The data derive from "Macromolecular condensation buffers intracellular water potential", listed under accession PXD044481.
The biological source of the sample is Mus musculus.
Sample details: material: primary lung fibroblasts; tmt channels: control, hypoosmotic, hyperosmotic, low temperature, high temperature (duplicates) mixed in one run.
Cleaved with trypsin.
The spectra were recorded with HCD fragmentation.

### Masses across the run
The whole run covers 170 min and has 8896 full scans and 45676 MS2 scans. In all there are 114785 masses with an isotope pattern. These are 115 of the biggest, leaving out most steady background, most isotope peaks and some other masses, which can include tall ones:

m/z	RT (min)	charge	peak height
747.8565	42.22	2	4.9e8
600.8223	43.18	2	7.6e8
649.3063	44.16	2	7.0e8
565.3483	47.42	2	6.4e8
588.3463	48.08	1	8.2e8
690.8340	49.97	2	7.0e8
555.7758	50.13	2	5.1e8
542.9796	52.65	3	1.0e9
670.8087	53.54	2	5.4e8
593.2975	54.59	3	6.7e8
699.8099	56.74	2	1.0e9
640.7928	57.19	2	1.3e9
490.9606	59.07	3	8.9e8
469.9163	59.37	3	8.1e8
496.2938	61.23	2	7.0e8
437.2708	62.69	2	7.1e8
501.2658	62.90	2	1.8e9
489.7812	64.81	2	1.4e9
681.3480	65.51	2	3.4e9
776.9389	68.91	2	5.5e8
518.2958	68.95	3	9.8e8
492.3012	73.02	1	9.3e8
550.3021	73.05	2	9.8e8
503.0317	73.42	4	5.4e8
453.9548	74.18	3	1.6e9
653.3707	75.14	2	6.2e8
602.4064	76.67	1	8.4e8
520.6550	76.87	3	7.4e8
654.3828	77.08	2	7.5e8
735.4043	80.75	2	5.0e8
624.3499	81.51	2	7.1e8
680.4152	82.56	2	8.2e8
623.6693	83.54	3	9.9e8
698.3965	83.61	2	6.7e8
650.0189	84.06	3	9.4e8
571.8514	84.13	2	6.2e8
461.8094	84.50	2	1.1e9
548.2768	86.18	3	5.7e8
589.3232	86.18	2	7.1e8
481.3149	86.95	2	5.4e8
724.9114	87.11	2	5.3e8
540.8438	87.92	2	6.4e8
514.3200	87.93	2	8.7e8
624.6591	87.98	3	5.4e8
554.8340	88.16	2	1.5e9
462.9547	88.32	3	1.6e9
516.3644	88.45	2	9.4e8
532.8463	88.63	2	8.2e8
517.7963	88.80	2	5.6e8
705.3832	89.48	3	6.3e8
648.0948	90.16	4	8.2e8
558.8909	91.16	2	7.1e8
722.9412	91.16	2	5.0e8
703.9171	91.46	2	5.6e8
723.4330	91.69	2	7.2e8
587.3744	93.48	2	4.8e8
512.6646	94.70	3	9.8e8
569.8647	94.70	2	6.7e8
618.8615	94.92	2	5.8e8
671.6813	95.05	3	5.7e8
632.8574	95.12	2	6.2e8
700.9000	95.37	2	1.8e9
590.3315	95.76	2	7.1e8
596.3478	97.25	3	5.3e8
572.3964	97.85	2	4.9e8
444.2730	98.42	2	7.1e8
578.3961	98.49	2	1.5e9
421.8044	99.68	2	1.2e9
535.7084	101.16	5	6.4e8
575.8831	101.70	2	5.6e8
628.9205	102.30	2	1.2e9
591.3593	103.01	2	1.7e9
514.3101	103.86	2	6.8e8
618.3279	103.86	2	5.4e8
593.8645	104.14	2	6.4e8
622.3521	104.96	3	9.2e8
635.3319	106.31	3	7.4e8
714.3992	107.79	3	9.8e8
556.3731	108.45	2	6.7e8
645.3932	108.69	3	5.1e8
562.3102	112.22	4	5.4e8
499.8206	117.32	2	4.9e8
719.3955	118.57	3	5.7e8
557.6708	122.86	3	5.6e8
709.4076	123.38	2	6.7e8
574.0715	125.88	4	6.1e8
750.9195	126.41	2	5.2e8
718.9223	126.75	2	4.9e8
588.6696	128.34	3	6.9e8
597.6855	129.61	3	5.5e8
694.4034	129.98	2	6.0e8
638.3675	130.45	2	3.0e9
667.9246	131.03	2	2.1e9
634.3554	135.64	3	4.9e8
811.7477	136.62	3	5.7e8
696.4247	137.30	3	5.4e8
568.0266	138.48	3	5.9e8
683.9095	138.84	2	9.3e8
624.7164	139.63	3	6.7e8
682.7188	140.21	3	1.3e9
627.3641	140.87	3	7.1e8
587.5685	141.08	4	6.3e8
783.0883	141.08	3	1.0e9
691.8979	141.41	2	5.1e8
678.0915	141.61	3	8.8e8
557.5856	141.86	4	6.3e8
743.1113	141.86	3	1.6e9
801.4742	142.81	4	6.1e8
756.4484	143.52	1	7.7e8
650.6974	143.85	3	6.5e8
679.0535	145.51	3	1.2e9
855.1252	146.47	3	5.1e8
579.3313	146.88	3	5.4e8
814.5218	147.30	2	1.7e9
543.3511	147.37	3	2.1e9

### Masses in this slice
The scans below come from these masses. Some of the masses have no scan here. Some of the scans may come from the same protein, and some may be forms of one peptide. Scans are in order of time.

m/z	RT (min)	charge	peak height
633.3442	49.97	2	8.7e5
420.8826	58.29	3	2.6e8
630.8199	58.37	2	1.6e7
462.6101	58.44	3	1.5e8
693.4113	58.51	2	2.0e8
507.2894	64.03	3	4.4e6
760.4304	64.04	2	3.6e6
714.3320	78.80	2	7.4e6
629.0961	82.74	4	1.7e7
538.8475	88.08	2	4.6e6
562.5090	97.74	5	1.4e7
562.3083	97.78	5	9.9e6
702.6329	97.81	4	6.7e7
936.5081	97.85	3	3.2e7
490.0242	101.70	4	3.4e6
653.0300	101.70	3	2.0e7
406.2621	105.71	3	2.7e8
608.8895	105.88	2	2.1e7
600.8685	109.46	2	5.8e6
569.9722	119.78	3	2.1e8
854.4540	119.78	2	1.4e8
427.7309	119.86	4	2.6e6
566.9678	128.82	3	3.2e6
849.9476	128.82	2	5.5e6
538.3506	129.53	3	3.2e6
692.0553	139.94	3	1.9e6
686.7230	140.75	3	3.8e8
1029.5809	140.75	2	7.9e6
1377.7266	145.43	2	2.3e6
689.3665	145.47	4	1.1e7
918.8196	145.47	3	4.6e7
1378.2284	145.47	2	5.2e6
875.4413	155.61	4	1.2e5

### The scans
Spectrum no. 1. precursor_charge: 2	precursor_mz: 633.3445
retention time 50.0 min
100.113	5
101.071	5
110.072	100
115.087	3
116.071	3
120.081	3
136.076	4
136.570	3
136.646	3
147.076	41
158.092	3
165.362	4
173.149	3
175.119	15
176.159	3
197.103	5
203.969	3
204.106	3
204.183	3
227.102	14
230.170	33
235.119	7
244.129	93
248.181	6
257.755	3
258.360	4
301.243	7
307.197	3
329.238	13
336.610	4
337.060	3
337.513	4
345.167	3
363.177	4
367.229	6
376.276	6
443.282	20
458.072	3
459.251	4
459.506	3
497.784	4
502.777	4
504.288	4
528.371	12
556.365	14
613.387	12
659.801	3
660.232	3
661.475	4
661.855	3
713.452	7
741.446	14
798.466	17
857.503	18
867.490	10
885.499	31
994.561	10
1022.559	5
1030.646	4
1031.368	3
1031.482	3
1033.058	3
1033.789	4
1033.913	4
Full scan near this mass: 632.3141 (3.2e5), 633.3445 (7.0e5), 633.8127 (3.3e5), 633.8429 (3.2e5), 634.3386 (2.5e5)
Best candidate: (+229.16)-VNIGQGSHPQ (99%)
Protein: Filamin-B (Flnb, Q80X90)
Marked peaks:
- 101.071: imm. Q
- 110.072: imm. H
- 147.076: y1
- 227.102: y2-NH3
- 230.170: intact tag
- 235.119: internal-HP
- 244.129: y2
- 301.243: a1
- 329.238: b1
- 363.177: y3-H2O
- 443.282: b2
- 502.777: b8-H2O 2+
- 528.371: a3
- 556.365: b3
- 613.387: b4
- 713.452: a5
- 741.446: b5
- 798.466: b6
- 857.503: a7
- 867.490: b7-H2O
- 885.499: b7
- 994.561: a8
- 1022.559: b8

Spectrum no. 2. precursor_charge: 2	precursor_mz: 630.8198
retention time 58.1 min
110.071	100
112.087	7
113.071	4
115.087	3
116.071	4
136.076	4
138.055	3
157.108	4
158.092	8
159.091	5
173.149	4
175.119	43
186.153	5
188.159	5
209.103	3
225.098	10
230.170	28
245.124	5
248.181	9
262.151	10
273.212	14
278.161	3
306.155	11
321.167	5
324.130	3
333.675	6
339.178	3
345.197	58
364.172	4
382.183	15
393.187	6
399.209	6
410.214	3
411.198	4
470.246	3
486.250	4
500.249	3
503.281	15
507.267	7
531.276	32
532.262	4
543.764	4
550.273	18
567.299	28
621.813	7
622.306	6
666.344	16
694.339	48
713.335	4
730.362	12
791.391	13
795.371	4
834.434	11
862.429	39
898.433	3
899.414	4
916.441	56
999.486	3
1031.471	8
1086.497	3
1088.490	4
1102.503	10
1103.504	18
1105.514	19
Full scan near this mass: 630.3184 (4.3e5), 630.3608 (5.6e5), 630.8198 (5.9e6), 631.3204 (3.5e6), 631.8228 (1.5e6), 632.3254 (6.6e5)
Best candidate: (+229.16)-DWYPAHSR (99%)
Protein: Heat shock protein beta-1 (Hspb1, P14602)
Marked peaks:
- 110.071: imm. H
- 112.087: imm. R-NH3
- 136.076: imm. Y
- 157.108: y1-H2O
- 158.092: y1-NH3
- 159.091: imm. W
- 175.119: y1
- 209.103: internal-AH
- 225.098: internal-HS
- 230.170: intact tag
- 245.124: y2-NH3
- 262.151: y2
- 306.155: internal-PAH
- 345.197: b1
- 382.183: y3-NH3
- 393.187: internal-PAHS
- 399.209: y3
- 470.246: y4
- 500.249: b6 2+
- 503.281: a2
- 531.276: b2
- 543.764: b7 2+
- 550.273: y5-NH3
- 567.299: y5
- 621.813: precursor-H2O 2+
- 622.306: precursor-NH3 2+
- 666.344: a3
- 694.339: b3
- 713.335: y6-NH3
- 730.362: y6
- 791.391: b4
- 834.434: a5
- 862.429: b5
- 898.433: y7-H2O
- 899.414: y7-NH3
- 916.441: y7
- 999.486: b6

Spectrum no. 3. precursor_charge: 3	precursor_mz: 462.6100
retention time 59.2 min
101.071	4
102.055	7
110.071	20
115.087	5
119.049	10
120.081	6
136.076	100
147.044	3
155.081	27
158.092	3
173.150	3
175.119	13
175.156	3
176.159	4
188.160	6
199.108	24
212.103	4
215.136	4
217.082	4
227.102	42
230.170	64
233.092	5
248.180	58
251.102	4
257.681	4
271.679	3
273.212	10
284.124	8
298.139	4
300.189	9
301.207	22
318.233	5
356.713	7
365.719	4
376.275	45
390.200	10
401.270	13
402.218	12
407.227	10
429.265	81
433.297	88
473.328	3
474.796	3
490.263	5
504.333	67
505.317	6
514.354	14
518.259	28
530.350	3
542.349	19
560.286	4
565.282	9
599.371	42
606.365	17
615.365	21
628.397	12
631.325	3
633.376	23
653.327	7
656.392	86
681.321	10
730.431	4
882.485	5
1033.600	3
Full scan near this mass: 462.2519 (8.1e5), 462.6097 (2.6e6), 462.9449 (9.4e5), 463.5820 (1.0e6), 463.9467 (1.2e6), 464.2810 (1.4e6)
Best candidate: (+229.16)-AQIGGPEAGK(+229.16) (99%)
Protein: Heat shock protein beta-1 (Hspb1, P14602)
Marked peaks:
- 101.071: imm. Q
- 102.055: imm. E
- 155.081: internal-GP
- 199.108: internal-PE-CO
- 212.103: internal-GGP
- 227.102: internal-PE
- 230.170: intact tag
- 273.212: a1
- 284.124: internal-GPE
- 298.139: internal-PEA
- 301.207: b1
- 356.713: y5-H2O 2+
- 365.719: y5 2+
- 376.275: y1
- 401.270: a2
- 429.265: b2
- 433.297: y2
- 504.333: y3
- 514.354: a3
- 542.349: b3
- 599.371: b4
- 615.365: y4-H2O
- 628.397: a5
- 633.376: y4
- 656.392: b5
- 730.431: y5
- 882.485: b7

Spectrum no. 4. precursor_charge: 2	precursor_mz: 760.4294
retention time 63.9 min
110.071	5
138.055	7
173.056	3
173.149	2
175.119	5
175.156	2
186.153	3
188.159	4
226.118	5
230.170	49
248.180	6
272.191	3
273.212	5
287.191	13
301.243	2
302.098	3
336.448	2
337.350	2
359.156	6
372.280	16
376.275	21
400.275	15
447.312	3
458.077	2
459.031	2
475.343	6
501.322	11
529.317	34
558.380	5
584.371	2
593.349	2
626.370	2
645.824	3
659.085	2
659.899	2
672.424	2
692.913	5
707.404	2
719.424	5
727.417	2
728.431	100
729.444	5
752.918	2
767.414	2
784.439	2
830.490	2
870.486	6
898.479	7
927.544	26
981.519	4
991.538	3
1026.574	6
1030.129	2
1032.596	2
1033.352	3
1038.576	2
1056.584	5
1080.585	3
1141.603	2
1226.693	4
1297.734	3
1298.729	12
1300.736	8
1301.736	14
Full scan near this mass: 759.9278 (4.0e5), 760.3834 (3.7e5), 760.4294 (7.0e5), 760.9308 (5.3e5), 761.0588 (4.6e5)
Best candidate: (+229.16)-GIEPTGNM(+15.99)VK(+229.16) (99%)
Protein: Filamin-B (Flnb, Q80X90) (or a close relative)
Marked peaks:
- 230.170: intact tag
- 287.191: b1
- 372.280: a2
- 376.275: y1
- 400.275: b2
- 475.343: y2
- 501.322: a3
- 529.317: b3
- 558.380: y3-CH4SO
- 626.370: b4
- 672.424: y4-CH4SO
- 727.417: b5
- 728.431: precursor-CH4SO 2+
- 729.444: y5-CH4SO
- 784.439: b6
- 830.490: y6-CH4SO
- 870.486: a7
- 898.479: b7
- 927.544: y7-CH4SO
- 981.519: b8-CH4SO
- 991.538: y7
- 1056.584: y8-CH4SO
- 1080.585: b9-CH4SO

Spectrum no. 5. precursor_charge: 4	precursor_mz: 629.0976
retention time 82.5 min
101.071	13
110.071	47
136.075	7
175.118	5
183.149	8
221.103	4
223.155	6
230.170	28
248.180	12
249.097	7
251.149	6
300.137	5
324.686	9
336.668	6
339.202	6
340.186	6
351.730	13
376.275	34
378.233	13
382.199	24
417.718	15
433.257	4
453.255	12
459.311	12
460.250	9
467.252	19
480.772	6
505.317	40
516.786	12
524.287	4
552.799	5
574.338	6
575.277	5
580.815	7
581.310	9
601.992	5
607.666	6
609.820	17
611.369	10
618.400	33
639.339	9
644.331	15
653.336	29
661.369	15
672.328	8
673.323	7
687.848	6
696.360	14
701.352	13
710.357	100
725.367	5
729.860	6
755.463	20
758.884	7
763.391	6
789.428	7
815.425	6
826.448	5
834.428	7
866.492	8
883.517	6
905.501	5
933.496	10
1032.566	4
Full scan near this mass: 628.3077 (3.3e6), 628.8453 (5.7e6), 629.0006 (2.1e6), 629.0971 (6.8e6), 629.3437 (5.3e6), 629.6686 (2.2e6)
Best candidate: (+229.16)-K(+229.16)DEESGGGSNPLQHLEK(+229.16) as its M+1 isotope (90%)
Marked peaks:
- 101.071: imm. Q
- 110.071: imm. H
- 223.155: internal-HL-CO
- 230.170: intact tag
- 251.149: internal-HL
- 339.202: internal-PLQ
- 351.730: b2 2+
- 376.275: y1
- 378.233: y4 2+
- 433.257: y5-H2O 2+
- 480.772: b4 2+
- 505.317: y2
- 524.287: b5 2+
- 552.799: b6 2+
- 581.310: b7 2+
- 609.820: b8 2+
- 618.400: y3
- 644.331: b9-H2O 2+
- 653.336: b9 2+
- 701.352: b10-H2O 2+
- 710.357: b10 2+
- 755.463: y4
- 758.884: b11 2+
- 815.425: b12 2+
- 866.492: y5-NH3
- 883.517: y5
Another precursor seems to contribute: (+229.16)-RFDDAVVQSDM(+15.99)K(+229.16)/3 at m/z 629.00, with y4 725.367, b4 763.391, b5 834.428, b6 933.496, b7 1032.566

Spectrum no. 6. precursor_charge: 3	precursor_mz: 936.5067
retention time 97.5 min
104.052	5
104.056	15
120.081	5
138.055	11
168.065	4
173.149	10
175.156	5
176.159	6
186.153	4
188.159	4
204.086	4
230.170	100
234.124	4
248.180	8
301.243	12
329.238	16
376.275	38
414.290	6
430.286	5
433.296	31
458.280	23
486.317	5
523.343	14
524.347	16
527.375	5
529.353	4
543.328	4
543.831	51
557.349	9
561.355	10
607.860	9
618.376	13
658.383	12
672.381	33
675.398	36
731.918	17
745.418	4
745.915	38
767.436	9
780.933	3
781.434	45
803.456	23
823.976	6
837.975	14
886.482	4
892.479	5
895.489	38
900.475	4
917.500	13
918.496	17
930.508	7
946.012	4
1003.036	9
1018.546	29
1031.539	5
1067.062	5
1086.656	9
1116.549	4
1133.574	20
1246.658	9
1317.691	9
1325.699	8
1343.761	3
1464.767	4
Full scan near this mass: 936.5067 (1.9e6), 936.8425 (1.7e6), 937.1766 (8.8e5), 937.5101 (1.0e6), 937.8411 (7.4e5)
Best candidate: (+229.16)-VEVGK(+229.16)DQEFAIDTNGAGGQGK(+229.16) (99%)
Protein: Filamin-B (Flnb, Q80X90)
Marked peaks:
- 120.081: imm. F
- 230.170: intact tag
- 301.243: a1
- 329.238: b1
- 376.275: y1
- 430.286: a2
- 433.296: y2
- 458.280: b2
- 486.317: b5 2+
- 529.353: a3
- 543.831: b6 2+
- 557.349: b3
- 561.355: y3
- 607.860: b7 2+
- 618.376: y4
- 672.381: b8 2+
- 675.398: y5
- 745.915: b9 2+
- 781.434: b10 2+
- 803.456: y7
- 837.975: b11 2+
- 886.482: b12-H2O 2+
- 895.489: b12 2+
- 900.475: y8-NH3
- 917.500: y8
- 930.508: precursor-H2O 3+
- 946.012: b13 2+
- 1003.036: b14 2+
- 1018.546: y9
- 1031.539: b15 2+
- 1067.062: b16 2+
- 1086.656: b6
- 1116.549: y10-NH3
- 1133.574: y10
- 1246.658: y11
- 1317.691: y12
- 1343.761: b8
- 1464.767: y13

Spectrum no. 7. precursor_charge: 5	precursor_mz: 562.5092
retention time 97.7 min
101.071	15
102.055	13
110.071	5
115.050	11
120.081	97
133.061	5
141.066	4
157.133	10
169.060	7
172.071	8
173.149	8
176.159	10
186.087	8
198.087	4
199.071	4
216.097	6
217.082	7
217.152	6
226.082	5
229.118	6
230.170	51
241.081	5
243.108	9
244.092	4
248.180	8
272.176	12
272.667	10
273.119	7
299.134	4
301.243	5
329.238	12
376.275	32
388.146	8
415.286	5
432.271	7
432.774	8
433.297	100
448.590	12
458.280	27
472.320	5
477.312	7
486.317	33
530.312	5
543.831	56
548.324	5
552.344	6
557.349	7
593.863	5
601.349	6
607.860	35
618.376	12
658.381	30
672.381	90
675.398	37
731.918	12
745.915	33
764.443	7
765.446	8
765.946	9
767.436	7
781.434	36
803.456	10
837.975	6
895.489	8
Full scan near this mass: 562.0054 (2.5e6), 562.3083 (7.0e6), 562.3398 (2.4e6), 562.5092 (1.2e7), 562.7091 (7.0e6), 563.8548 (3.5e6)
Best candidate: (+229.16)-VEVGK(+229.16)DQEFAIDTNGAGGQGK(+229.16) as its M+1 isotope (95%)
Protein: Filamin-B (Flnb, Q80X90)
Marked peaks:
- 101.071: imm. Q
- 102.055: imm. E
- 115.050: internal-GG
- 120.081: imm. F
- 172.071: internal-NG
- 186.087: internal-GQ
- 198.087: internal-TN-H2O
- 199.071: internal-DT-H2O
- 216.097: internal-TN
- 217.082: internal-DT
- 217.152: y2 2+
- 229.118: internal-EV
- 230.170: intact tag
- 243.108: internal-NGA
- 244.092: internal-DQ
- 272.667: y3-NH3 2+
- 273.119: internal-TNG
- 301.243: a1
- 329.238: b1
- 376.275: y1
- 388.146: internal-DTNG
- 415.286: y2-H2O
- 433.297: y2
- 458.280: b2
- 477.312: b5-H2O 2+
- 486.317: b5 2+
- 530.312: internal-GK(+229.16)D
- 543.831: b6 2+
- 557.349: b3
- 601.349: y4-NH3
- 607.860: b7 2+
- 618.376: y4
- 672.381: b8 2+
- 675.398: y5
- 745.915: b9 2+
- 781.434: b10 2+
- 803.456: y7
- 837.975: b11 2+
- 895.489: b12 2+

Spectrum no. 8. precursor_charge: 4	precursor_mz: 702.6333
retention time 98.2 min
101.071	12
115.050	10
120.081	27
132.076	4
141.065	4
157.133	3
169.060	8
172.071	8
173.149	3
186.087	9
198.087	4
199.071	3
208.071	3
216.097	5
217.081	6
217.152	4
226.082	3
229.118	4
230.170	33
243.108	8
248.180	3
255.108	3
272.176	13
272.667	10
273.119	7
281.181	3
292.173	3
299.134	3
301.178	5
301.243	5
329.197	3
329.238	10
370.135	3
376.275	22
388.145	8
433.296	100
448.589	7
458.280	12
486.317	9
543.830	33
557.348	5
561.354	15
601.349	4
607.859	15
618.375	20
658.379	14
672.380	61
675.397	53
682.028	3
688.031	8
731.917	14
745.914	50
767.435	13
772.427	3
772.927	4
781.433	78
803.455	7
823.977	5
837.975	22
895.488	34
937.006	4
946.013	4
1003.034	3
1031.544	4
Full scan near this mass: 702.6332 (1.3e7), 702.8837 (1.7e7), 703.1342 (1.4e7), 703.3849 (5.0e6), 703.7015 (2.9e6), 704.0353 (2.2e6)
The same neutral mass as scan 6, at another charge. The peaks in common include that scan's b14 2+, b15 2+, y1, y2, y3, y4, y5 and y7.
Best candidate: (+229.16)-VEVGK(+229.16)DQEFAIDTNGAGGQGK(+229.16) (99%)
Protein: Filamin-B (Flnb, Q80X90)
Marked peaks:
- 101.071: imm. Q
- 115.050: internal-GG
- 120.081: imm. F
- 172.071: internal-NG
- 186.087: internal-GQ
- 198.087: internal-TN-H2O
- 199.071: internal-DT-H2O
- 216.097: internal-TN
- 217.081: internal-DT
- 217.152: y2 2+
- 229.118: internal-EV
- 230.170: intact tag
- 243.108: internal-NGA
- 255.108: internal-TNG-H2O
- 272.667: y3-NH3 2+
- 273.119: internal-TNG
- 281.181: y3 2+
- 301.178: y4-NH3 2+
- 301.243: a1
- 329.238: b1
- 376.275: y1
- 388.145: internal-DTNG
- 433.296: y2
- 458.280: b2
- 486.317: b5 2+
- 543.830: b6 2+
- 557.348: b3
- 561.354: y3
- 601.349: y4-NH3
- 607.859: b7 2+
- 618.375: y4
- 672.380: b8 2+
- 675.397: y5
- 745.914: b9 2+
- 772.427: b10-H2O 2+
- 772.927: b10-NH3 2+
- 781.433: b10 2+
- 803.455: y7
- 837.975: b11 2+
- 895.488: b12 2+
- 937.006: b13-H2O 2+
- 946.013: b13 2+
- 1003.034: b14 2+
- 1031.544: b15 2+

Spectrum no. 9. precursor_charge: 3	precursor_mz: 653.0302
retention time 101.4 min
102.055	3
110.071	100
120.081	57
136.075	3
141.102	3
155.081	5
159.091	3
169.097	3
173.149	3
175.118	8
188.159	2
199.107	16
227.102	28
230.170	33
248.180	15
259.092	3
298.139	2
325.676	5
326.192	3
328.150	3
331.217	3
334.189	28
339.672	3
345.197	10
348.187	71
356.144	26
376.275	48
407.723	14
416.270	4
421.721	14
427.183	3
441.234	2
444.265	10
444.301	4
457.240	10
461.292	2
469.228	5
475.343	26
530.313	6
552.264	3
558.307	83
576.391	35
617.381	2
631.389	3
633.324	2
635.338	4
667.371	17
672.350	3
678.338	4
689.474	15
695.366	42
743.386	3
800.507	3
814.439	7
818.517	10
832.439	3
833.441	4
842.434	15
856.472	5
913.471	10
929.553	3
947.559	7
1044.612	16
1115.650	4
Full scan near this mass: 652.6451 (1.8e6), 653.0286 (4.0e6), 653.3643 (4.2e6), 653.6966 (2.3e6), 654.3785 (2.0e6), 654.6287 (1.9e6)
Best candidate: (+229.16)-DVNHFAPEELTVK(+229.16) (99%)
Protein: Heat shock protein beta-1 (Hspb1, P14602)
Marked peaks:
- 102.055: imm. E
- 110.071: imm. H
- 120.081: imm. F
- 141.102: internal-AP-CO
- 169.097: internal-AP
- 199.107: internal-PE-CO
- 227.102: internal-PE
- 230.170: intact tag
- 259.092: internal-EE
- 298.139: internal-APE
- 339.672: b4-NH3 2+
- 345.197: b1
- 348.187: b4 2+
- 356.144: internal-PEE
- 376.275: y1
- 416.270: a2
- 421.721: b5 2+
- 427.183: internal-APEE
- 444.265: b2
- 457.240: b6 2+
- 469.228: internal-PEEL
- 475.343: y2
- 530.313: a3
- 558.307: b3
- 576.391: y3
- 667.371: a4
- 678.338: b4-NH3
- 689.474: y4
- 695.366: b4
- 800.507: y5-H2O
- 814.439: a5
- 818.517: y5
- 842.434: b5
- 913.471: b6
- 929.553: y6-H2O
- 947.559: y6
- 1044.612: y7
- 1115.650: y8

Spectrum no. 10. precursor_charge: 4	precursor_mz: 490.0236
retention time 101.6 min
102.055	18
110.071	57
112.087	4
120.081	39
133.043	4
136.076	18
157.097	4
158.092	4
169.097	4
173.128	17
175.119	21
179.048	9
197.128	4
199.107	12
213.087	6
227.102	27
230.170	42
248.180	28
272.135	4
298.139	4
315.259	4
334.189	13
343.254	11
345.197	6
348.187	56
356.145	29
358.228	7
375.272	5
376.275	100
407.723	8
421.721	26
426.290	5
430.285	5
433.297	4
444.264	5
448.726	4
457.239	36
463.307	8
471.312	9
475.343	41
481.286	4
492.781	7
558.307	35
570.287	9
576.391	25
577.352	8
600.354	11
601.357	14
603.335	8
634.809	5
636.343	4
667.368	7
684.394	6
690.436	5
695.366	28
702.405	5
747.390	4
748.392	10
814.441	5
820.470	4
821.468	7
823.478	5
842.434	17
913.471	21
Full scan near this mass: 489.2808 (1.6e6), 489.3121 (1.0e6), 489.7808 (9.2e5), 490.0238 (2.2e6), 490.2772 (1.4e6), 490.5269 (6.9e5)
The same neutral mass as scan 9, at another charge and at about the same time. Recurring here: that scan's b4 2+, b5, b5 2+, b6, b6 2+, y1, y2 and y3.
Best candidate: (+229.16)-DVNHFAPEELTVK(+229.16) (99%)
Protein: Heat shock protein beta-1 (Hspb1, P14602)
Marked peaks:
- 102.055: imm. E
- 110.071: imm. H
- 120.081: imm. F
- 169.097: internal-AP
- 199.107: internal-PE-CO
- 227.102: internal-PE
- 230.170: intact tag
- 298.139: internal-APE
- 345.197: b1
- 348.187: b4 2+
- 356.145: internal-PEE
- 376.275: y1
- 421.721: b5 2+
- 444.264: b2
- 448.726: b6-NH3 2+
- 457.239: b6 2+
- 475.343: y2
- 558.307: b3
- 570.287: b8 2+
- 576.391: y3
- 634.809: b9 2+
- 667.368: a4
- 695.366: b4
- 814.441: a5
- 842.434: b5
- 913.471: b6

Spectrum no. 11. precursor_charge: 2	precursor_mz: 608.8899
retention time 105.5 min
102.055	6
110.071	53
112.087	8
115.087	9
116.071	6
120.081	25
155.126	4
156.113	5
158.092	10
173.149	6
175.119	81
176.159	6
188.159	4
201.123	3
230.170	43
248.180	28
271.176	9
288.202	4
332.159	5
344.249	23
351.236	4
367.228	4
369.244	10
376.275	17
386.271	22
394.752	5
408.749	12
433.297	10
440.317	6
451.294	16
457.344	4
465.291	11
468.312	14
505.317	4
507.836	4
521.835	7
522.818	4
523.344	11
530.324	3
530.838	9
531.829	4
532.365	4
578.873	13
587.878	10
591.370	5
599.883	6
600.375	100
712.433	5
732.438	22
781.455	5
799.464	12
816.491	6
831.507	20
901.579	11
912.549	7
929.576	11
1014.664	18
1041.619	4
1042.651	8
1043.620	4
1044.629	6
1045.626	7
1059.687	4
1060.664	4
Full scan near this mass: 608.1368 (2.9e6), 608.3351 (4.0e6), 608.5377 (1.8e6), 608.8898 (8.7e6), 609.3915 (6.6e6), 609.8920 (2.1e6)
Best candidate: (+229.16)-RVPFSLLR (98%)
Protein: Heat shock protein beta-1 (Hspb1, P14602)
Marked peaks:
- 112.087: imm. R-NH3
- 120.081: imm. F
- 158.092: y1-NH3
- 175.119: y1
- 201.123: internal-SL
- 230.170: intact tag
- 271.176: y2-NH3
- 288.202: y2
- 332.159: internal-PFS
- 386.271: b1
- 408.749: b5 2+
- 457.344: a2
- 465.291: b6 2+
- 468.312: b2-NH3
- 521.835: b7 2+
- 599.883: precursor-H2O 2+
- 600.375: precursor-NH3 2+
- 712.433: b4-NH3
- 732.438: y6
- 799.464: b5-NH3
- 816.491: b5
- 831.507: y7
- 901.579: a6
- 912.549: b6-NH3
- 929.576: b6
- 1014.664: a7
- 1042.651: b7

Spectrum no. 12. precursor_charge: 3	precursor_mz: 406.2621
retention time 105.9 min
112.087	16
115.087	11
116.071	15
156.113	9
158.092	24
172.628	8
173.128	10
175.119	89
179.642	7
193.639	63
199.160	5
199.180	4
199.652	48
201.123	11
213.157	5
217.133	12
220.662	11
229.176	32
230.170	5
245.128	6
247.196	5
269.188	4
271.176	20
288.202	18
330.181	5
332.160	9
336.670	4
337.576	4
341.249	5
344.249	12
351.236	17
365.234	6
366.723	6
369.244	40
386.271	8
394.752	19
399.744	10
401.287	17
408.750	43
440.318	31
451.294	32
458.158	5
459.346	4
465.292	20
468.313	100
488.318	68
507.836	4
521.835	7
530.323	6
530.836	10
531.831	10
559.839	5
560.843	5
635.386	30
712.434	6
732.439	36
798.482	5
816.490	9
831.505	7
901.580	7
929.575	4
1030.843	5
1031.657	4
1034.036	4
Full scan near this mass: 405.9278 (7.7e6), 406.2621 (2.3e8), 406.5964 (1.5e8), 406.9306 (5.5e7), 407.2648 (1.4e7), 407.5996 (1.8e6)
Same neutral mass as scan 11, at another charge and at about the same time. Shared peaks include scan 11's b5 2+, b6, b6 2+, b7 2+, y1, y2, y6 and y7.
Best candidate: (+229.16)-RVPFSLLR (99%)
Protein: Heat shock protein beta-1 (Hspb1, P14602)
Marked peaks:
- 112.087: imm. R-NH3
- 158.092: y1-NH3
- 173.128: internal-SL-CO
- 175.119: y1
- 193.639: b1 2+
- 201.123: internal-SL
- 217.133: internal-PF-CO
- 230.170: intact tag
- 245.128: internal-PF
- 271.176: y2-NH3
- 288.202: y2
- 332.160: internal-PFS
- 365.234: b4 2+
- 366.723: y6 2+
- 386.271: b1
- 399.744: b5-H2O 2+
- 401.287: y3
- 408.750: b5 2+
- 465.292: b6 2+
- 468.313: b2-NH3
- 488.318: y4
- 521.835: b7 2+
- 635.386: y5
- 712.434: b4-NH3
- 732.439: y6
- 798.482: b5-H2O
- 816.490: b5
- 831.505: y7
- 901.580: a6
- 929.575: b6

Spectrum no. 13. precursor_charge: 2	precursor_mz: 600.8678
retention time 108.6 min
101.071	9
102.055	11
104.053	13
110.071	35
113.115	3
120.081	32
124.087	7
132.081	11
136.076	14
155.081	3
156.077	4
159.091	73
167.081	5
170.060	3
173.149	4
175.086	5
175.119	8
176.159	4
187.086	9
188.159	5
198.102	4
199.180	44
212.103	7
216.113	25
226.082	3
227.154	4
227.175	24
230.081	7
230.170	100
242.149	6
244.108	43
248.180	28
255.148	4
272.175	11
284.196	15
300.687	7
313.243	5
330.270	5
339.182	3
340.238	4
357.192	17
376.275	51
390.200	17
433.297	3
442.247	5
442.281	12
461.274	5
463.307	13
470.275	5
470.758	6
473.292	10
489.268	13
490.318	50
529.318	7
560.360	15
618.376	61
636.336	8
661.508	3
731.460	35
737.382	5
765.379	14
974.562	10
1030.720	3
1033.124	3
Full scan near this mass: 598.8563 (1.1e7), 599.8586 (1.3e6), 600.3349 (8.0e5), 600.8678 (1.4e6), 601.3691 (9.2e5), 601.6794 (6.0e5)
Best candidate: LLGWIQNK(+229.16) (99%)
Protein: Filamin-B (Flnb, Q80X90) (or a close relative)
Marked peaks:
- 101.071: imm. Q
- 159.091: imm. W
- 199.180: a2
- 227.175: b2
- 230.170: intact tag
- 284.196: b3
- 357.192: internal-LGW
- 376.275: y1
- 442.281: a4
- 470.275: b4
- 473.292: y2-NH3
- 490.318: y2
- 618.376: y3
- 731.460: y4
- 974.562: y6

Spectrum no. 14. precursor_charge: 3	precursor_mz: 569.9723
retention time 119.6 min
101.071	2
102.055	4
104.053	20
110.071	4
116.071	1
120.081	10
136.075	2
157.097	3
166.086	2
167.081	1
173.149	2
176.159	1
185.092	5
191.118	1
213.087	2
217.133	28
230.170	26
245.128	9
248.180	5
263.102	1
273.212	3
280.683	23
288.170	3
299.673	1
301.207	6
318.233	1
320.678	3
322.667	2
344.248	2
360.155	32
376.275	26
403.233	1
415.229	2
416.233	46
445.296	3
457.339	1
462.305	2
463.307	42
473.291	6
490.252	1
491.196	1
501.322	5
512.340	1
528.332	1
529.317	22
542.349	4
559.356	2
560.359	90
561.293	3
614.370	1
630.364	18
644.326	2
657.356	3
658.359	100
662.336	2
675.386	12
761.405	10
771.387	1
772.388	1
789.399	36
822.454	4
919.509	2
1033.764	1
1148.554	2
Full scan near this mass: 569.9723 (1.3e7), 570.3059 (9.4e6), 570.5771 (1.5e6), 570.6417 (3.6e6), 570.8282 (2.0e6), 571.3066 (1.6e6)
Best candidate: (+229.16)-ADIEMPFDPSK(+229.16) (99%)
Protein: Filamin-B (Flnb, Q80X90)
Marked peaks:
- 102.055: imm. E
- 104.053: imm. M
- 120.081: imm. F
- 157.097: internal-PS-CO
- 167.081: internal-PS-H2O
- 185.092: internal-PS
- 213.087: internal-DP
- 217.133: internal-PF-CO
- 230.170: intact tag
- 245.128: internal-PF
- 263.102: internal-FD
- 273.212: a1
- 280.683: y3 2+
- 301.207: b1
- 360.155: internal-PFD
- 376.275: y1
- 416.233: b2
- 445.296: y2-H2O
- 463.307: y2
- 491.196: internal-MPFD
- 501.322: a3
- 529.317: b3
- 542.349: y3-H2O
- 560.359: y3
- 630.364: a4
- 658.359: b4
- 675.386: y4
- 761.405: a5
- 771.387: b5-H2O
- 789.399: b5
- 822.454: y5
- 919.509: y6
- 1148.554: b8

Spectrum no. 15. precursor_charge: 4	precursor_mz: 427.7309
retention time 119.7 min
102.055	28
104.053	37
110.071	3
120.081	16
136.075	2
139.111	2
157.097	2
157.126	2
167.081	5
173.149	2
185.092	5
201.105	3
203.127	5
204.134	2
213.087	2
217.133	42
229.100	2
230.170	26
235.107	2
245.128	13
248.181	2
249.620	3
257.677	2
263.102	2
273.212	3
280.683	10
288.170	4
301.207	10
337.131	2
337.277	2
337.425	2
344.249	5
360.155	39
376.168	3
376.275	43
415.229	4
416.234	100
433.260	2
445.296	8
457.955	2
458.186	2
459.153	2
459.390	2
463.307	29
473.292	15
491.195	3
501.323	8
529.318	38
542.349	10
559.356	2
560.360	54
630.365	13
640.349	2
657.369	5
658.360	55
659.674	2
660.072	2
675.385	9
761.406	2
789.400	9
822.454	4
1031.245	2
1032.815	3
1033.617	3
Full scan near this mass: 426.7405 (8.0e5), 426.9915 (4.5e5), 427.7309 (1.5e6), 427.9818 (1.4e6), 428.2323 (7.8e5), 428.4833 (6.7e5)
The same neutral mass as scan 14, in a different charge state and at about the same time. Recurring here: that scan's b4, b5, y1, y2, y3, y3 2+, y4 and y5.
Best candidate: (+229.16)-ADIEMPFDPSK(+229.16) (99%)
Protein: Filamin-B (Flnb, Q80X90)
Marked peaks:
- 102.055: imm. E
- 104.053: imm. M
- 120.081: imm. F
- 157.097: internal-PS-CO
- 167.081: internal-PS-H2O
- 185.092: internal-PS
- 201.105: internal-MP-CO
- 213.087: internal-DP
- 217.133: internal-PF-CO
- 229.100: internal-MP
- 230.170: intact tag
- 235.107: internal-FD-CO
- 245.128: internal-PF
- 263.102: internal-FD
- 273.212: a1
- 280.683: y3 2+
- 301.207: b1
- 360.155: internal-PFD
- 376.168: internal-MPF
- 376.275: y1
- 416.234: b2
- 445.296: y2-H2O
- 463.307: y2
- 491.195: internal-MPFD
- 501.323: a3
- 529.318: b3
- 542.349: y3-H2O
- 560.360: y3
- 630.365: a4
- 640.349: b4-H2O
- 658.360: b4
- 675.385: y4
- 761.406: a5
- 789.400: b5
- 822.454: y5

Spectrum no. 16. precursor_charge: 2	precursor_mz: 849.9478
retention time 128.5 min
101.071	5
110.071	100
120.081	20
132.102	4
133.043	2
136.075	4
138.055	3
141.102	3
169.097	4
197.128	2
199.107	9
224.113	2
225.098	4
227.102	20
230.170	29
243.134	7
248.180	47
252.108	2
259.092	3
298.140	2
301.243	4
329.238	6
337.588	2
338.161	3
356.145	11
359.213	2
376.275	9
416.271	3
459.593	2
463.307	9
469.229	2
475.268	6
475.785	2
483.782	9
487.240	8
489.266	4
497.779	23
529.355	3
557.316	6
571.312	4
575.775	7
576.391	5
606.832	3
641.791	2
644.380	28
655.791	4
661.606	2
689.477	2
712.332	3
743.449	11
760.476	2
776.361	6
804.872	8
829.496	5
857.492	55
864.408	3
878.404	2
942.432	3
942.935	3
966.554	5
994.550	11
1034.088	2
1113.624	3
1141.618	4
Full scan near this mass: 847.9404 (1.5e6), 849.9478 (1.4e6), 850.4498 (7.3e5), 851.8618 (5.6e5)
Best candidate: (+229.16)-VSLDVNHFAPEEL (99%)
Protein: Heat shock protein beta-1 (Hspb1, P14602)
Marked peaks:
- 110.071: imm. H
- 120.081: imm. F
- 132.102: y1
- 141.102: internal-AP-CO
- 169.097: internal-AP
- 199.107: internal-PE-CO
- 224.113: internal-NH-CO
- 227.102: internal-PE
- 230.170: intact tag
- 243.134: y2-H2O
- 252.108: internal-NH
- 259.092: internal-EE
- 298.140: internal-APE
- 301.243: a1
- 329.238: b1
- 356.145: internal-PEE
- 416.271: b2
- 469.229: y4-H2O
- 487.240: y4
- 489.266: b7-NH3 2+
- 497.779: b7 2+
- 529.355: b3
- 571.312: b8 2+
- 606.832: b9 2+
- 644.380: b4
- 743.449: b5
- 829.496: a6
- 857.492: b6
- 966.554: a7
- 994.550: b7
- 1113.624: a8
- 1141.618: b8

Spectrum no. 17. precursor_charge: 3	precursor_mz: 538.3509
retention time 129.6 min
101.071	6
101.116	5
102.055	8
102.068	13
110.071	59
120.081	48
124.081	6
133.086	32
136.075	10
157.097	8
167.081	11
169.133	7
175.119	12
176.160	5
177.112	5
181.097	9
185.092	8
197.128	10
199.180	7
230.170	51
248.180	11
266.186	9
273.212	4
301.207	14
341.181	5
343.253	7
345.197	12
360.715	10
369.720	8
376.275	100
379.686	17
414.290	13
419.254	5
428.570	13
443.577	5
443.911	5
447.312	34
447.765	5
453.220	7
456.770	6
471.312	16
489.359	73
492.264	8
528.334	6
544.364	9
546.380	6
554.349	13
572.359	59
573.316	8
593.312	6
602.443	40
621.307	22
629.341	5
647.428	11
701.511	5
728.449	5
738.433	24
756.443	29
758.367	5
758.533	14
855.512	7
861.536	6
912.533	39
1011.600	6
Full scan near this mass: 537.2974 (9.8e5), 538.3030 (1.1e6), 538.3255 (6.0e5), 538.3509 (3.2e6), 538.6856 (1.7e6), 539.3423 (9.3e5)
Best candidate: (+229.16)-AIGTPSVGVLLK(+229.16) (99%)
Protein: Protein furry homolog (Fry, E9Q8I9)
Marked peaks:
- 157.097: internal-VG
- 167.081: internal-PS-H2O
- 185.092: internal-PS
- 230.170: intact tag
- 273.212: a1
- 301.207: b1
- 341.181: internal-PSVG
- 376.275: y1
- 414.290: b2
- 471.312: b3
- 489.359: y2
- 544.364: a4
- 554.349: b4-H2O
- 572.359: b4
- 602.443: y3
- 701.511: y4
- 728.449: a6
- 738.433: b6-H2O
- 756.443: b6
- 758.533: y5
- 855.512: b7
- 912.533: b8
- 1011.600: b9

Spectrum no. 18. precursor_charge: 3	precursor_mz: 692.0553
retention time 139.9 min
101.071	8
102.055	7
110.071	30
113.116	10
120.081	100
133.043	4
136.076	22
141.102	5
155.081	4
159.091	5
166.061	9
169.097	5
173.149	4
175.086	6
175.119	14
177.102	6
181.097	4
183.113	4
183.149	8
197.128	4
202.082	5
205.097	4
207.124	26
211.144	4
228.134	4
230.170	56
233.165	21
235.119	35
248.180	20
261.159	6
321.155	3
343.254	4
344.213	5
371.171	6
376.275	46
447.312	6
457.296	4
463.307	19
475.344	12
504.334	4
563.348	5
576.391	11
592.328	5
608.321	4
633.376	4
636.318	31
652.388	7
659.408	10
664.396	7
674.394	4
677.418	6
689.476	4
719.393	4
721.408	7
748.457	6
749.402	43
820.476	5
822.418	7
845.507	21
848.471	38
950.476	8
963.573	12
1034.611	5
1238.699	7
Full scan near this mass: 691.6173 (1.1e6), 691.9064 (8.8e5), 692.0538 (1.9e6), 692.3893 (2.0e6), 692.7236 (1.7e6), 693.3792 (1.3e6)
Best candidate: (+229.16)-YGGELVPHFPAW(+15.99)VK(+229.16) (90%)
Protein: Filamin-B (Flnb, Q80X90)
Marked peaks:
- 102.055: imm. E
- 110.071: imm. H
- 120.081: imm. F
- 136.076: imm. Y
- 141.102: internal-PA-CO
- 159.091: imm. W
- 169.097: internal-PA
- 197.128: internal-VP
- 207.124: internal-PH-CO
- 230.170: intact tag
- 235.119: internal-PH
- 371.171: internal-PAW(+15.99)
- 376.275: y1
- 475.344: y2
- 608.321: a4
- 636.318: b4
- 659.408: y3-H2O
- 677.418: y3
- 721.408: a5
- 748.457: y4
- 749.402: b5
- 820.476: a6
- 845.507: y5
- 848.471: b6

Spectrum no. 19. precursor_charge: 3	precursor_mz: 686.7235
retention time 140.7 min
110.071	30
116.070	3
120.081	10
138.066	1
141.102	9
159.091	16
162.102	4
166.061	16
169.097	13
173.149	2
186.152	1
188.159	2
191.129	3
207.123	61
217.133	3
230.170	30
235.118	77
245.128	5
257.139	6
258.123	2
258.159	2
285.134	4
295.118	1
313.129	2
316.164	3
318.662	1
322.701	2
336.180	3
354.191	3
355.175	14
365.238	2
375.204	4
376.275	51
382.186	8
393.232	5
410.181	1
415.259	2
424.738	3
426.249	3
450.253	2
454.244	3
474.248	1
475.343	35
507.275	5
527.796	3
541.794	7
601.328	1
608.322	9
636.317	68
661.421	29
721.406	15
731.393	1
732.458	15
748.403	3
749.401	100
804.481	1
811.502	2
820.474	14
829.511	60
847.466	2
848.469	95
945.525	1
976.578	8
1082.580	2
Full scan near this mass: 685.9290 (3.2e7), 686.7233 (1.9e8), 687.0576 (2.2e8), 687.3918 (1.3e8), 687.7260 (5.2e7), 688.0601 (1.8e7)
Compared with scan 18, this peptide measures about 16.00 Da lighter. Recurring here: that scan's b4, b5, b6, y1 and y2. Moved by the same mass: scan 18's y3 to 661.421, y4 to 732.458, y5 to 829.511.
Best candidate: (+229.16)-YGGELVPHFPAWVK(+229.16) (99%)
Protein: Filamin-B (Flnb, Q80X90)
Marked peaks:
- 110.071: imm. H
- 120.081: imm. F
- 141.102: internal-PA-CO
- 159.091: imm. W
- 169.097: internal-PA
- 207.123: internal-PH-CO
- 217.133: internal-FP-CO
- 230.170: intact tag
- 235.118: internal-PH
- 245.128: internal-FP
- 257.139: internal-HF-CO
- 258.123: internal-AW
- 285.134: internal-HF
- 316.164: internal-FPA
- 322.701: y3-NH3 2+
- 355.175: internal-PAW
- 365.238: a1
- 376.275: y1
- 382.186: internal-PHF
- 393.232: b1
- 415.259: y5 2+
- 450.253: b2
- 454.244: internal-PAWV
- 475.343: y2
- 507.275: b3
- 541.794: b8 2+
- 608.322: a4
- 636.317: b4
- 661.421: y3
- 721.406: a5
- 731.393: b5-H2O
- 732.458: y4
- 749.401: b5
- 820.474: a6
- 829.511: y5
- 848.469: b6
- 945.525: b7
- 976.578: y6
- 1082.580: b8

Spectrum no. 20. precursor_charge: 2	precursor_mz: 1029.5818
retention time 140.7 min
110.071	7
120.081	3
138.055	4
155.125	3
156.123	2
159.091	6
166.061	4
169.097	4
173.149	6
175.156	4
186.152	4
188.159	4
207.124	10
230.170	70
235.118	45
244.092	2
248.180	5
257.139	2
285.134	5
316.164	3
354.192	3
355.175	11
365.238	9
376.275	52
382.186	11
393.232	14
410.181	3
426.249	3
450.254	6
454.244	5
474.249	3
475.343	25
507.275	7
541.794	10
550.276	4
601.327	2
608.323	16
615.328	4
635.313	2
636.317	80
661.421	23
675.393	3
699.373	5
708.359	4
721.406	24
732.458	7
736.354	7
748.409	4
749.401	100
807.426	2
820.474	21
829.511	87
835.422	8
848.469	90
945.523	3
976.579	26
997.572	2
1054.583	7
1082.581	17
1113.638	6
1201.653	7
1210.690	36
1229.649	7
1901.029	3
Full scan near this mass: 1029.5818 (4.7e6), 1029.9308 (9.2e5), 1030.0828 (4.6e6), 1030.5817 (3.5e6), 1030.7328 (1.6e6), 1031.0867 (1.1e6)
Same neutral mass as scan 19, in a different charge state and at about the same time. Recurring here: scan 19's b8, b8 2+, y1, y2, y3, y4, y5 and y6.
Best candidate: (+229.16)-YGGELVPHFPAWVK(+229.16) (99%)
Protein: Filamin-B (Flnb, Q80X90)
Marked peaks:
- 110.071: imm. H
- 120.081: imm. F
- 159.091: imm. W
- 169.097: internal-PA
- 207.124: internal-PH-CO
- 230.170: intact tag
- 235.118: internal-PH
- 244.092: internal-GGE
- 257.139: internal-HF-CO
- 285.134: internal-HF
- 316.164: internal-FPA
- 355.175: internal-PAW
- 365.238: a1
- 376.275: y1
- 382.186: internal-PHF
- 393.232: b1
- 450.254: b2
- 454.244: internal-PAWV
- 475.343: y2
- 507.275: b3
- 541.794: b8 2+
- 550.276: internal-PHFPA
- 608.323: a4
- 615.328: b9 2+
- 636.317: b4
- 661.421: y3
- 699.373: b11 2+
- 721.406: a5
- 732.458: y4
- 736.354: internal-PHFPAW
- 749.401: b5
- 820.474: a6
- 829.511: y5
- 848.469: b6
- 945.523: b7
- 976.579: y6
- 1054.583: a8
- 1082.581: b8
- 1113.638: y7
- 1201.653: a9
- 1210.690: y8
- 1229.649: b9

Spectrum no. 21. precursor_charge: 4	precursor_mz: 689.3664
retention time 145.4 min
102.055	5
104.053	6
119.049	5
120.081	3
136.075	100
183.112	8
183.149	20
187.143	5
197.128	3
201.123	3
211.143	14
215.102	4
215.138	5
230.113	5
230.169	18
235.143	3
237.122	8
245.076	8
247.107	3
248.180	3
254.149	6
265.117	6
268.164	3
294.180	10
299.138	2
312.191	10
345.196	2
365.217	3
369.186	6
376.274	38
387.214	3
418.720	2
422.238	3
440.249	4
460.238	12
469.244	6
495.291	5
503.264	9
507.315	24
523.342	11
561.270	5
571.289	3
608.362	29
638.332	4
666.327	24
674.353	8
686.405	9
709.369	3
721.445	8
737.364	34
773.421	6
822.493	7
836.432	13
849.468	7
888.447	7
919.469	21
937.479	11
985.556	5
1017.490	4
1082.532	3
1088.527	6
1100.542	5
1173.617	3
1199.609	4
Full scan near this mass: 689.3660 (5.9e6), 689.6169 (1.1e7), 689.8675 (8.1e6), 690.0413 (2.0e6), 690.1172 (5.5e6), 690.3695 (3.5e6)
Best candidate: (+229.16)-DGTYAVTYVPLTAGMYTLTMK(+229.16) (99%)
Protein: Filamin-B (Flnb, Q80X90)
Marked peaks:
- 104.053: imm. M
- 136.075: imm. Y
- 183.112: internal-VT-H2O
- 183.149: internal-PL-CO
- 187.143: internal-LT-CO
- 197.128: internal-VP
- 201.123: internal-VT
- 211.143: internal-PL
- 215.138: internal-LT
- 230.113: internal-TAG
- 230.169: intact tag
- 237.122: internal-TY-CO
- 247.107: internal-TY-H2O
- 265.117: internal-TY
- 294.180: internal-PLT-H2O
- 312.191: internal-PLT
- 345.196: b1
- 376.274: y1
- 440.249: internal-PLTAG
- 503.264: b3
- 507.315: y2
- 571.289: internal-PLTAGM
- 608.362: y3
- 638.332: a4
- 666.327: b4
- 709.369: a5
- 721.445: y4
- 737.364: b5
- 822.493: y5
- 836.432: b6
- 919.469: b7-H2O
- 937.479: b7
- 985.556: y6
- 1082.532: b8-H2O
- 1100.542: b8
- 1173.617: y8
- 1199.609: b9

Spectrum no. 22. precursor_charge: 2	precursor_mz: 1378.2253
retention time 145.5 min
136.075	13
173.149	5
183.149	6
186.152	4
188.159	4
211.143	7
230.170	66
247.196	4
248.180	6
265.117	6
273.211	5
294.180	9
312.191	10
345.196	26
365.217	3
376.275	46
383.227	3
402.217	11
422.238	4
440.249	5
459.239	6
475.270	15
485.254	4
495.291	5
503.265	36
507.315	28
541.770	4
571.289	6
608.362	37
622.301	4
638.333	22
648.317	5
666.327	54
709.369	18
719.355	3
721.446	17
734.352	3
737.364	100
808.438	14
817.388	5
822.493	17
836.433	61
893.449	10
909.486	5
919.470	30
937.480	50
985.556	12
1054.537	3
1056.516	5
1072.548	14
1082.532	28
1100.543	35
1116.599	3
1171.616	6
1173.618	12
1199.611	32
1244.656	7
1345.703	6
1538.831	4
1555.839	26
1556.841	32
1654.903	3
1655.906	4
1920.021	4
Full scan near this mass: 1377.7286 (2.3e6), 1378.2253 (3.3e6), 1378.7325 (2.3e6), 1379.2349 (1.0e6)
Best candidate: (+229.16)-DGTYAVTYVPLTAGMYTLTMK(+229.16) as its M+1 isotope (99%)
Protein: Filamin-B (Flnb, Q80X90)
Marked peaks:
- 136.075: imm. Y
- 183.149: internal-PL-CO
- 211.143: internal-PL
- 230.170: intact tag
- 265.117: internal-TY
- 294.180: internal-PLT-H2O
- 312.191: internal-PLT
- 345.196: b1
- 376.275: y1
- 383.227: internal-PLTA
- 402.217: b2
- 440.249: internal-PLTAG
- 475.270: a3
- 485.254: b3-H2O
- 503.265: b3
- 507.315: y2
- 571.289: internal-PLTAGM
- 608.362: y3
- 638.333: a4
- 648.317: b4-H2O
- 666.327: b4
- 709.369: a5
- 719.355: b5-H2O
- 721.446: y4
- 737.364: b5
- 808.438: a6
- 822.493: y5
- 836.433: b6
- 909.486: y14 2+
- 919.470: b7-H2O
- 937.480: b7
- 985.556: y6
- 1072.548: a8
- 1082.532: b8-H2O
- 1100.543: b8
- 1116.599: y7
- 1171.616: a9
- 1173.618: y8
- 1199.611: b9
- 1244.656: y9
- 1345.703: y10
- 1555.839: y12
- 1556.841: y12 M+1
- 1654.903: y13
- 1655.906: y13 M+1

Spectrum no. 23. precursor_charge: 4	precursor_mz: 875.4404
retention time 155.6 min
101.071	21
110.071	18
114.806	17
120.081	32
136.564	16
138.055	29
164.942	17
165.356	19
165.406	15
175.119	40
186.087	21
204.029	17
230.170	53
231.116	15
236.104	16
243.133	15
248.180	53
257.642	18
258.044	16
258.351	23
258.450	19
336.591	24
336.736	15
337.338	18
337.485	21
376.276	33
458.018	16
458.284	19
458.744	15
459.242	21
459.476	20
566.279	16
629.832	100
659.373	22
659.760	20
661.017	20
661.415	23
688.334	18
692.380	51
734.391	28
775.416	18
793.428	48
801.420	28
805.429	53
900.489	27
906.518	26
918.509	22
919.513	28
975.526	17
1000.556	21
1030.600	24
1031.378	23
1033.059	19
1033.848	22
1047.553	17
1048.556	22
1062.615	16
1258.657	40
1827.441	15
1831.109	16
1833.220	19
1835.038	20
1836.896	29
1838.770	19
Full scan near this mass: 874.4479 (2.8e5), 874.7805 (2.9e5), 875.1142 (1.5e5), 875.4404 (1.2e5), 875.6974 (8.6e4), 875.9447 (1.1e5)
Best candidate: (+229.16)-FTVDTISAGQGDVMVFVEDPEGNK(+229.16)EEAR (60%)
Protein: Filamin-B (Flnb, Q80X90), if the peptide is right
Marked peaks:
- 101.071: imm. Q
- 120.081: imm. F
- 175.119: y1
- 230.170: intact tag
- 629.832: y9 2+
- 692.380: b4
- 775.416: b5-H2O
- 793.428: b5
- 906.518: b6
- 1258.657: y9
Another precursor seems to contribute: (+229.16)-DELFALEQSC(+57.02)AQVVLQAANER/3 at m/z 874.11, with y6 688.334, b4 734.391, y7 801.420, b5 805.429, y8 900.489, b6 918.509, b7 1047.553

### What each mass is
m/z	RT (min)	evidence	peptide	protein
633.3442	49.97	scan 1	(+229.16)-VNIGQGSHPQ	Flnb
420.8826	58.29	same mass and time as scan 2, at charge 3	(+229.16)-DWYPAHSR	Hspb1
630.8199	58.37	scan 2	(+229.16)-DWYPAHSR	Hspb1
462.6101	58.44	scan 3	(+229.16)-AQIGGPEAGK(+229.16)	Hspb1
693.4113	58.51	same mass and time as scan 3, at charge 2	(+229.16)-AQIGGPEAGK(+229.16)	Hspb1
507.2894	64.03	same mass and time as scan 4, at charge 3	(+229.16)-GIEPTGNM(+15.99)VK(+229.16)	Flnb (or a close relative)
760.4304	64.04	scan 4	(+229.16)-GIEPTGNM(+15.99)VK(+229.16)	Flnb (or a close relative)
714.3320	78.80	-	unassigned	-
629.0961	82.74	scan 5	(+229.16)-K(+229.16)DEESGGGSNPLQHLEK(+229.16) as its M+1 isotope	-
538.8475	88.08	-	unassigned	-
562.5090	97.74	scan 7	(+229.16)-VEVGK(+229.16)DQEFAIDTNGAGGQGK(+229.16) as its M+1 isotope	Flnb
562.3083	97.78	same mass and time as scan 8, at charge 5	(+229.16)-VEVGK(+229.16)DQEFAIDTNGAGGQGK(+229.16)	Flnb
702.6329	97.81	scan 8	(+229.16)-VEVGK(+229.16)DQEFAIDTNGAGGQGK(+229.16)	Flnb
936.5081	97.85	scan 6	(+229.16)-VEVGK(+229.16)DQEFAIDTNGAGGQGK(+229.16)	Flnb
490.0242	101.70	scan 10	(+229.16)-DVNHFAPEELTVK(+229.16)	Hspb1
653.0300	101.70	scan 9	(+229.16)-DVNHFAPEELTVK(+229.16)	Hspb1
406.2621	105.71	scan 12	(+229.16)-RVPFSLLR	Hspb1
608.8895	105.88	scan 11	(+229.16)-RVPFSLLR	Hspb1
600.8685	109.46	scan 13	LLGWIQNK(+229.16)	Flnb (or a close relative)
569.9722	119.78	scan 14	(+229.16)-ADIEMPFDPSK(+229.16)	Flnb
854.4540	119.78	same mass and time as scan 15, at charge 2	(+229.16)-ADIEMPFDPSK(+229.16)	Flnb
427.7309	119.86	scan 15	(+229.16)-ADIEMPFDPSK(+229.16)	Flnb
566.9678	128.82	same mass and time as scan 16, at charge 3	(+229.16)-VSLDVNHFAPEEL	Hspb1
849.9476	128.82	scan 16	(+229.16)-VSLDVNHFAPEEL	Hspb1
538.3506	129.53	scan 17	(+229.16)-AIGTPSVGVLLK(+229.16)	Fry
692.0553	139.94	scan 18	(+229.16)-YGGELVPHFPAW(+15.99)VK(+229.16)	Flnb
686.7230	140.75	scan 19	(+229.16)-YGGELVPHFPAWVK(+229.16)	Flnb
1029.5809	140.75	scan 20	(+229.16)-YGGELVPHFPAWVK(+229.16)	Flnb
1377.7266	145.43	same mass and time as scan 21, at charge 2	(+229.16)-DGTYAVTYVPLTAGMYTLTMK(+229.16)	Flnb
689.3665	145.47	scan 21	(+229.16)-DGTYAVTYVPLTAGMYTLTMK(+229.16)	Flnb
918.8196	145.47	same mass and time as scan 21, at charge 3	(+229.16)-DGTYAVTYVPLTAGMYTLTMK(+229.16)	Flnb
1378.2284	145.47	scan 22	(+229.16)-DGTYAVTYVPLTAGMYTLTMK(+229.16) as its M+1 isotope	Flnb
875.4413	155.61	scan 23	(+229.16)-FTVDTISAGQGDVMVFVEDPEGNK(+229.16)EEAR (uncertain)	Flnb, if the peptide is right

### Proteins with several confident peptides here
- Scans 1, 4, 6, 7, 8, 13, 14, 15, 18, 19, 20, 21 and 22: 7 peptides of Filamin-B (Flnb, Q80X90). These scans cover residues 145-152, 263-272, 734-743, 956-976, 1125-1135 and 1187-1221 of its 2602 residues. 2 of the peptides could also come from a close relative. Scan 23 may belong here too.
- Scans 2, 3, 9, 10, 11, 12 and 16: 5 peptides of Heat shock protein beta-1 (Hspb1, P14602). These scans cover residues 5-12, 21-28, 101-116 and 193-202 of its 209 residues.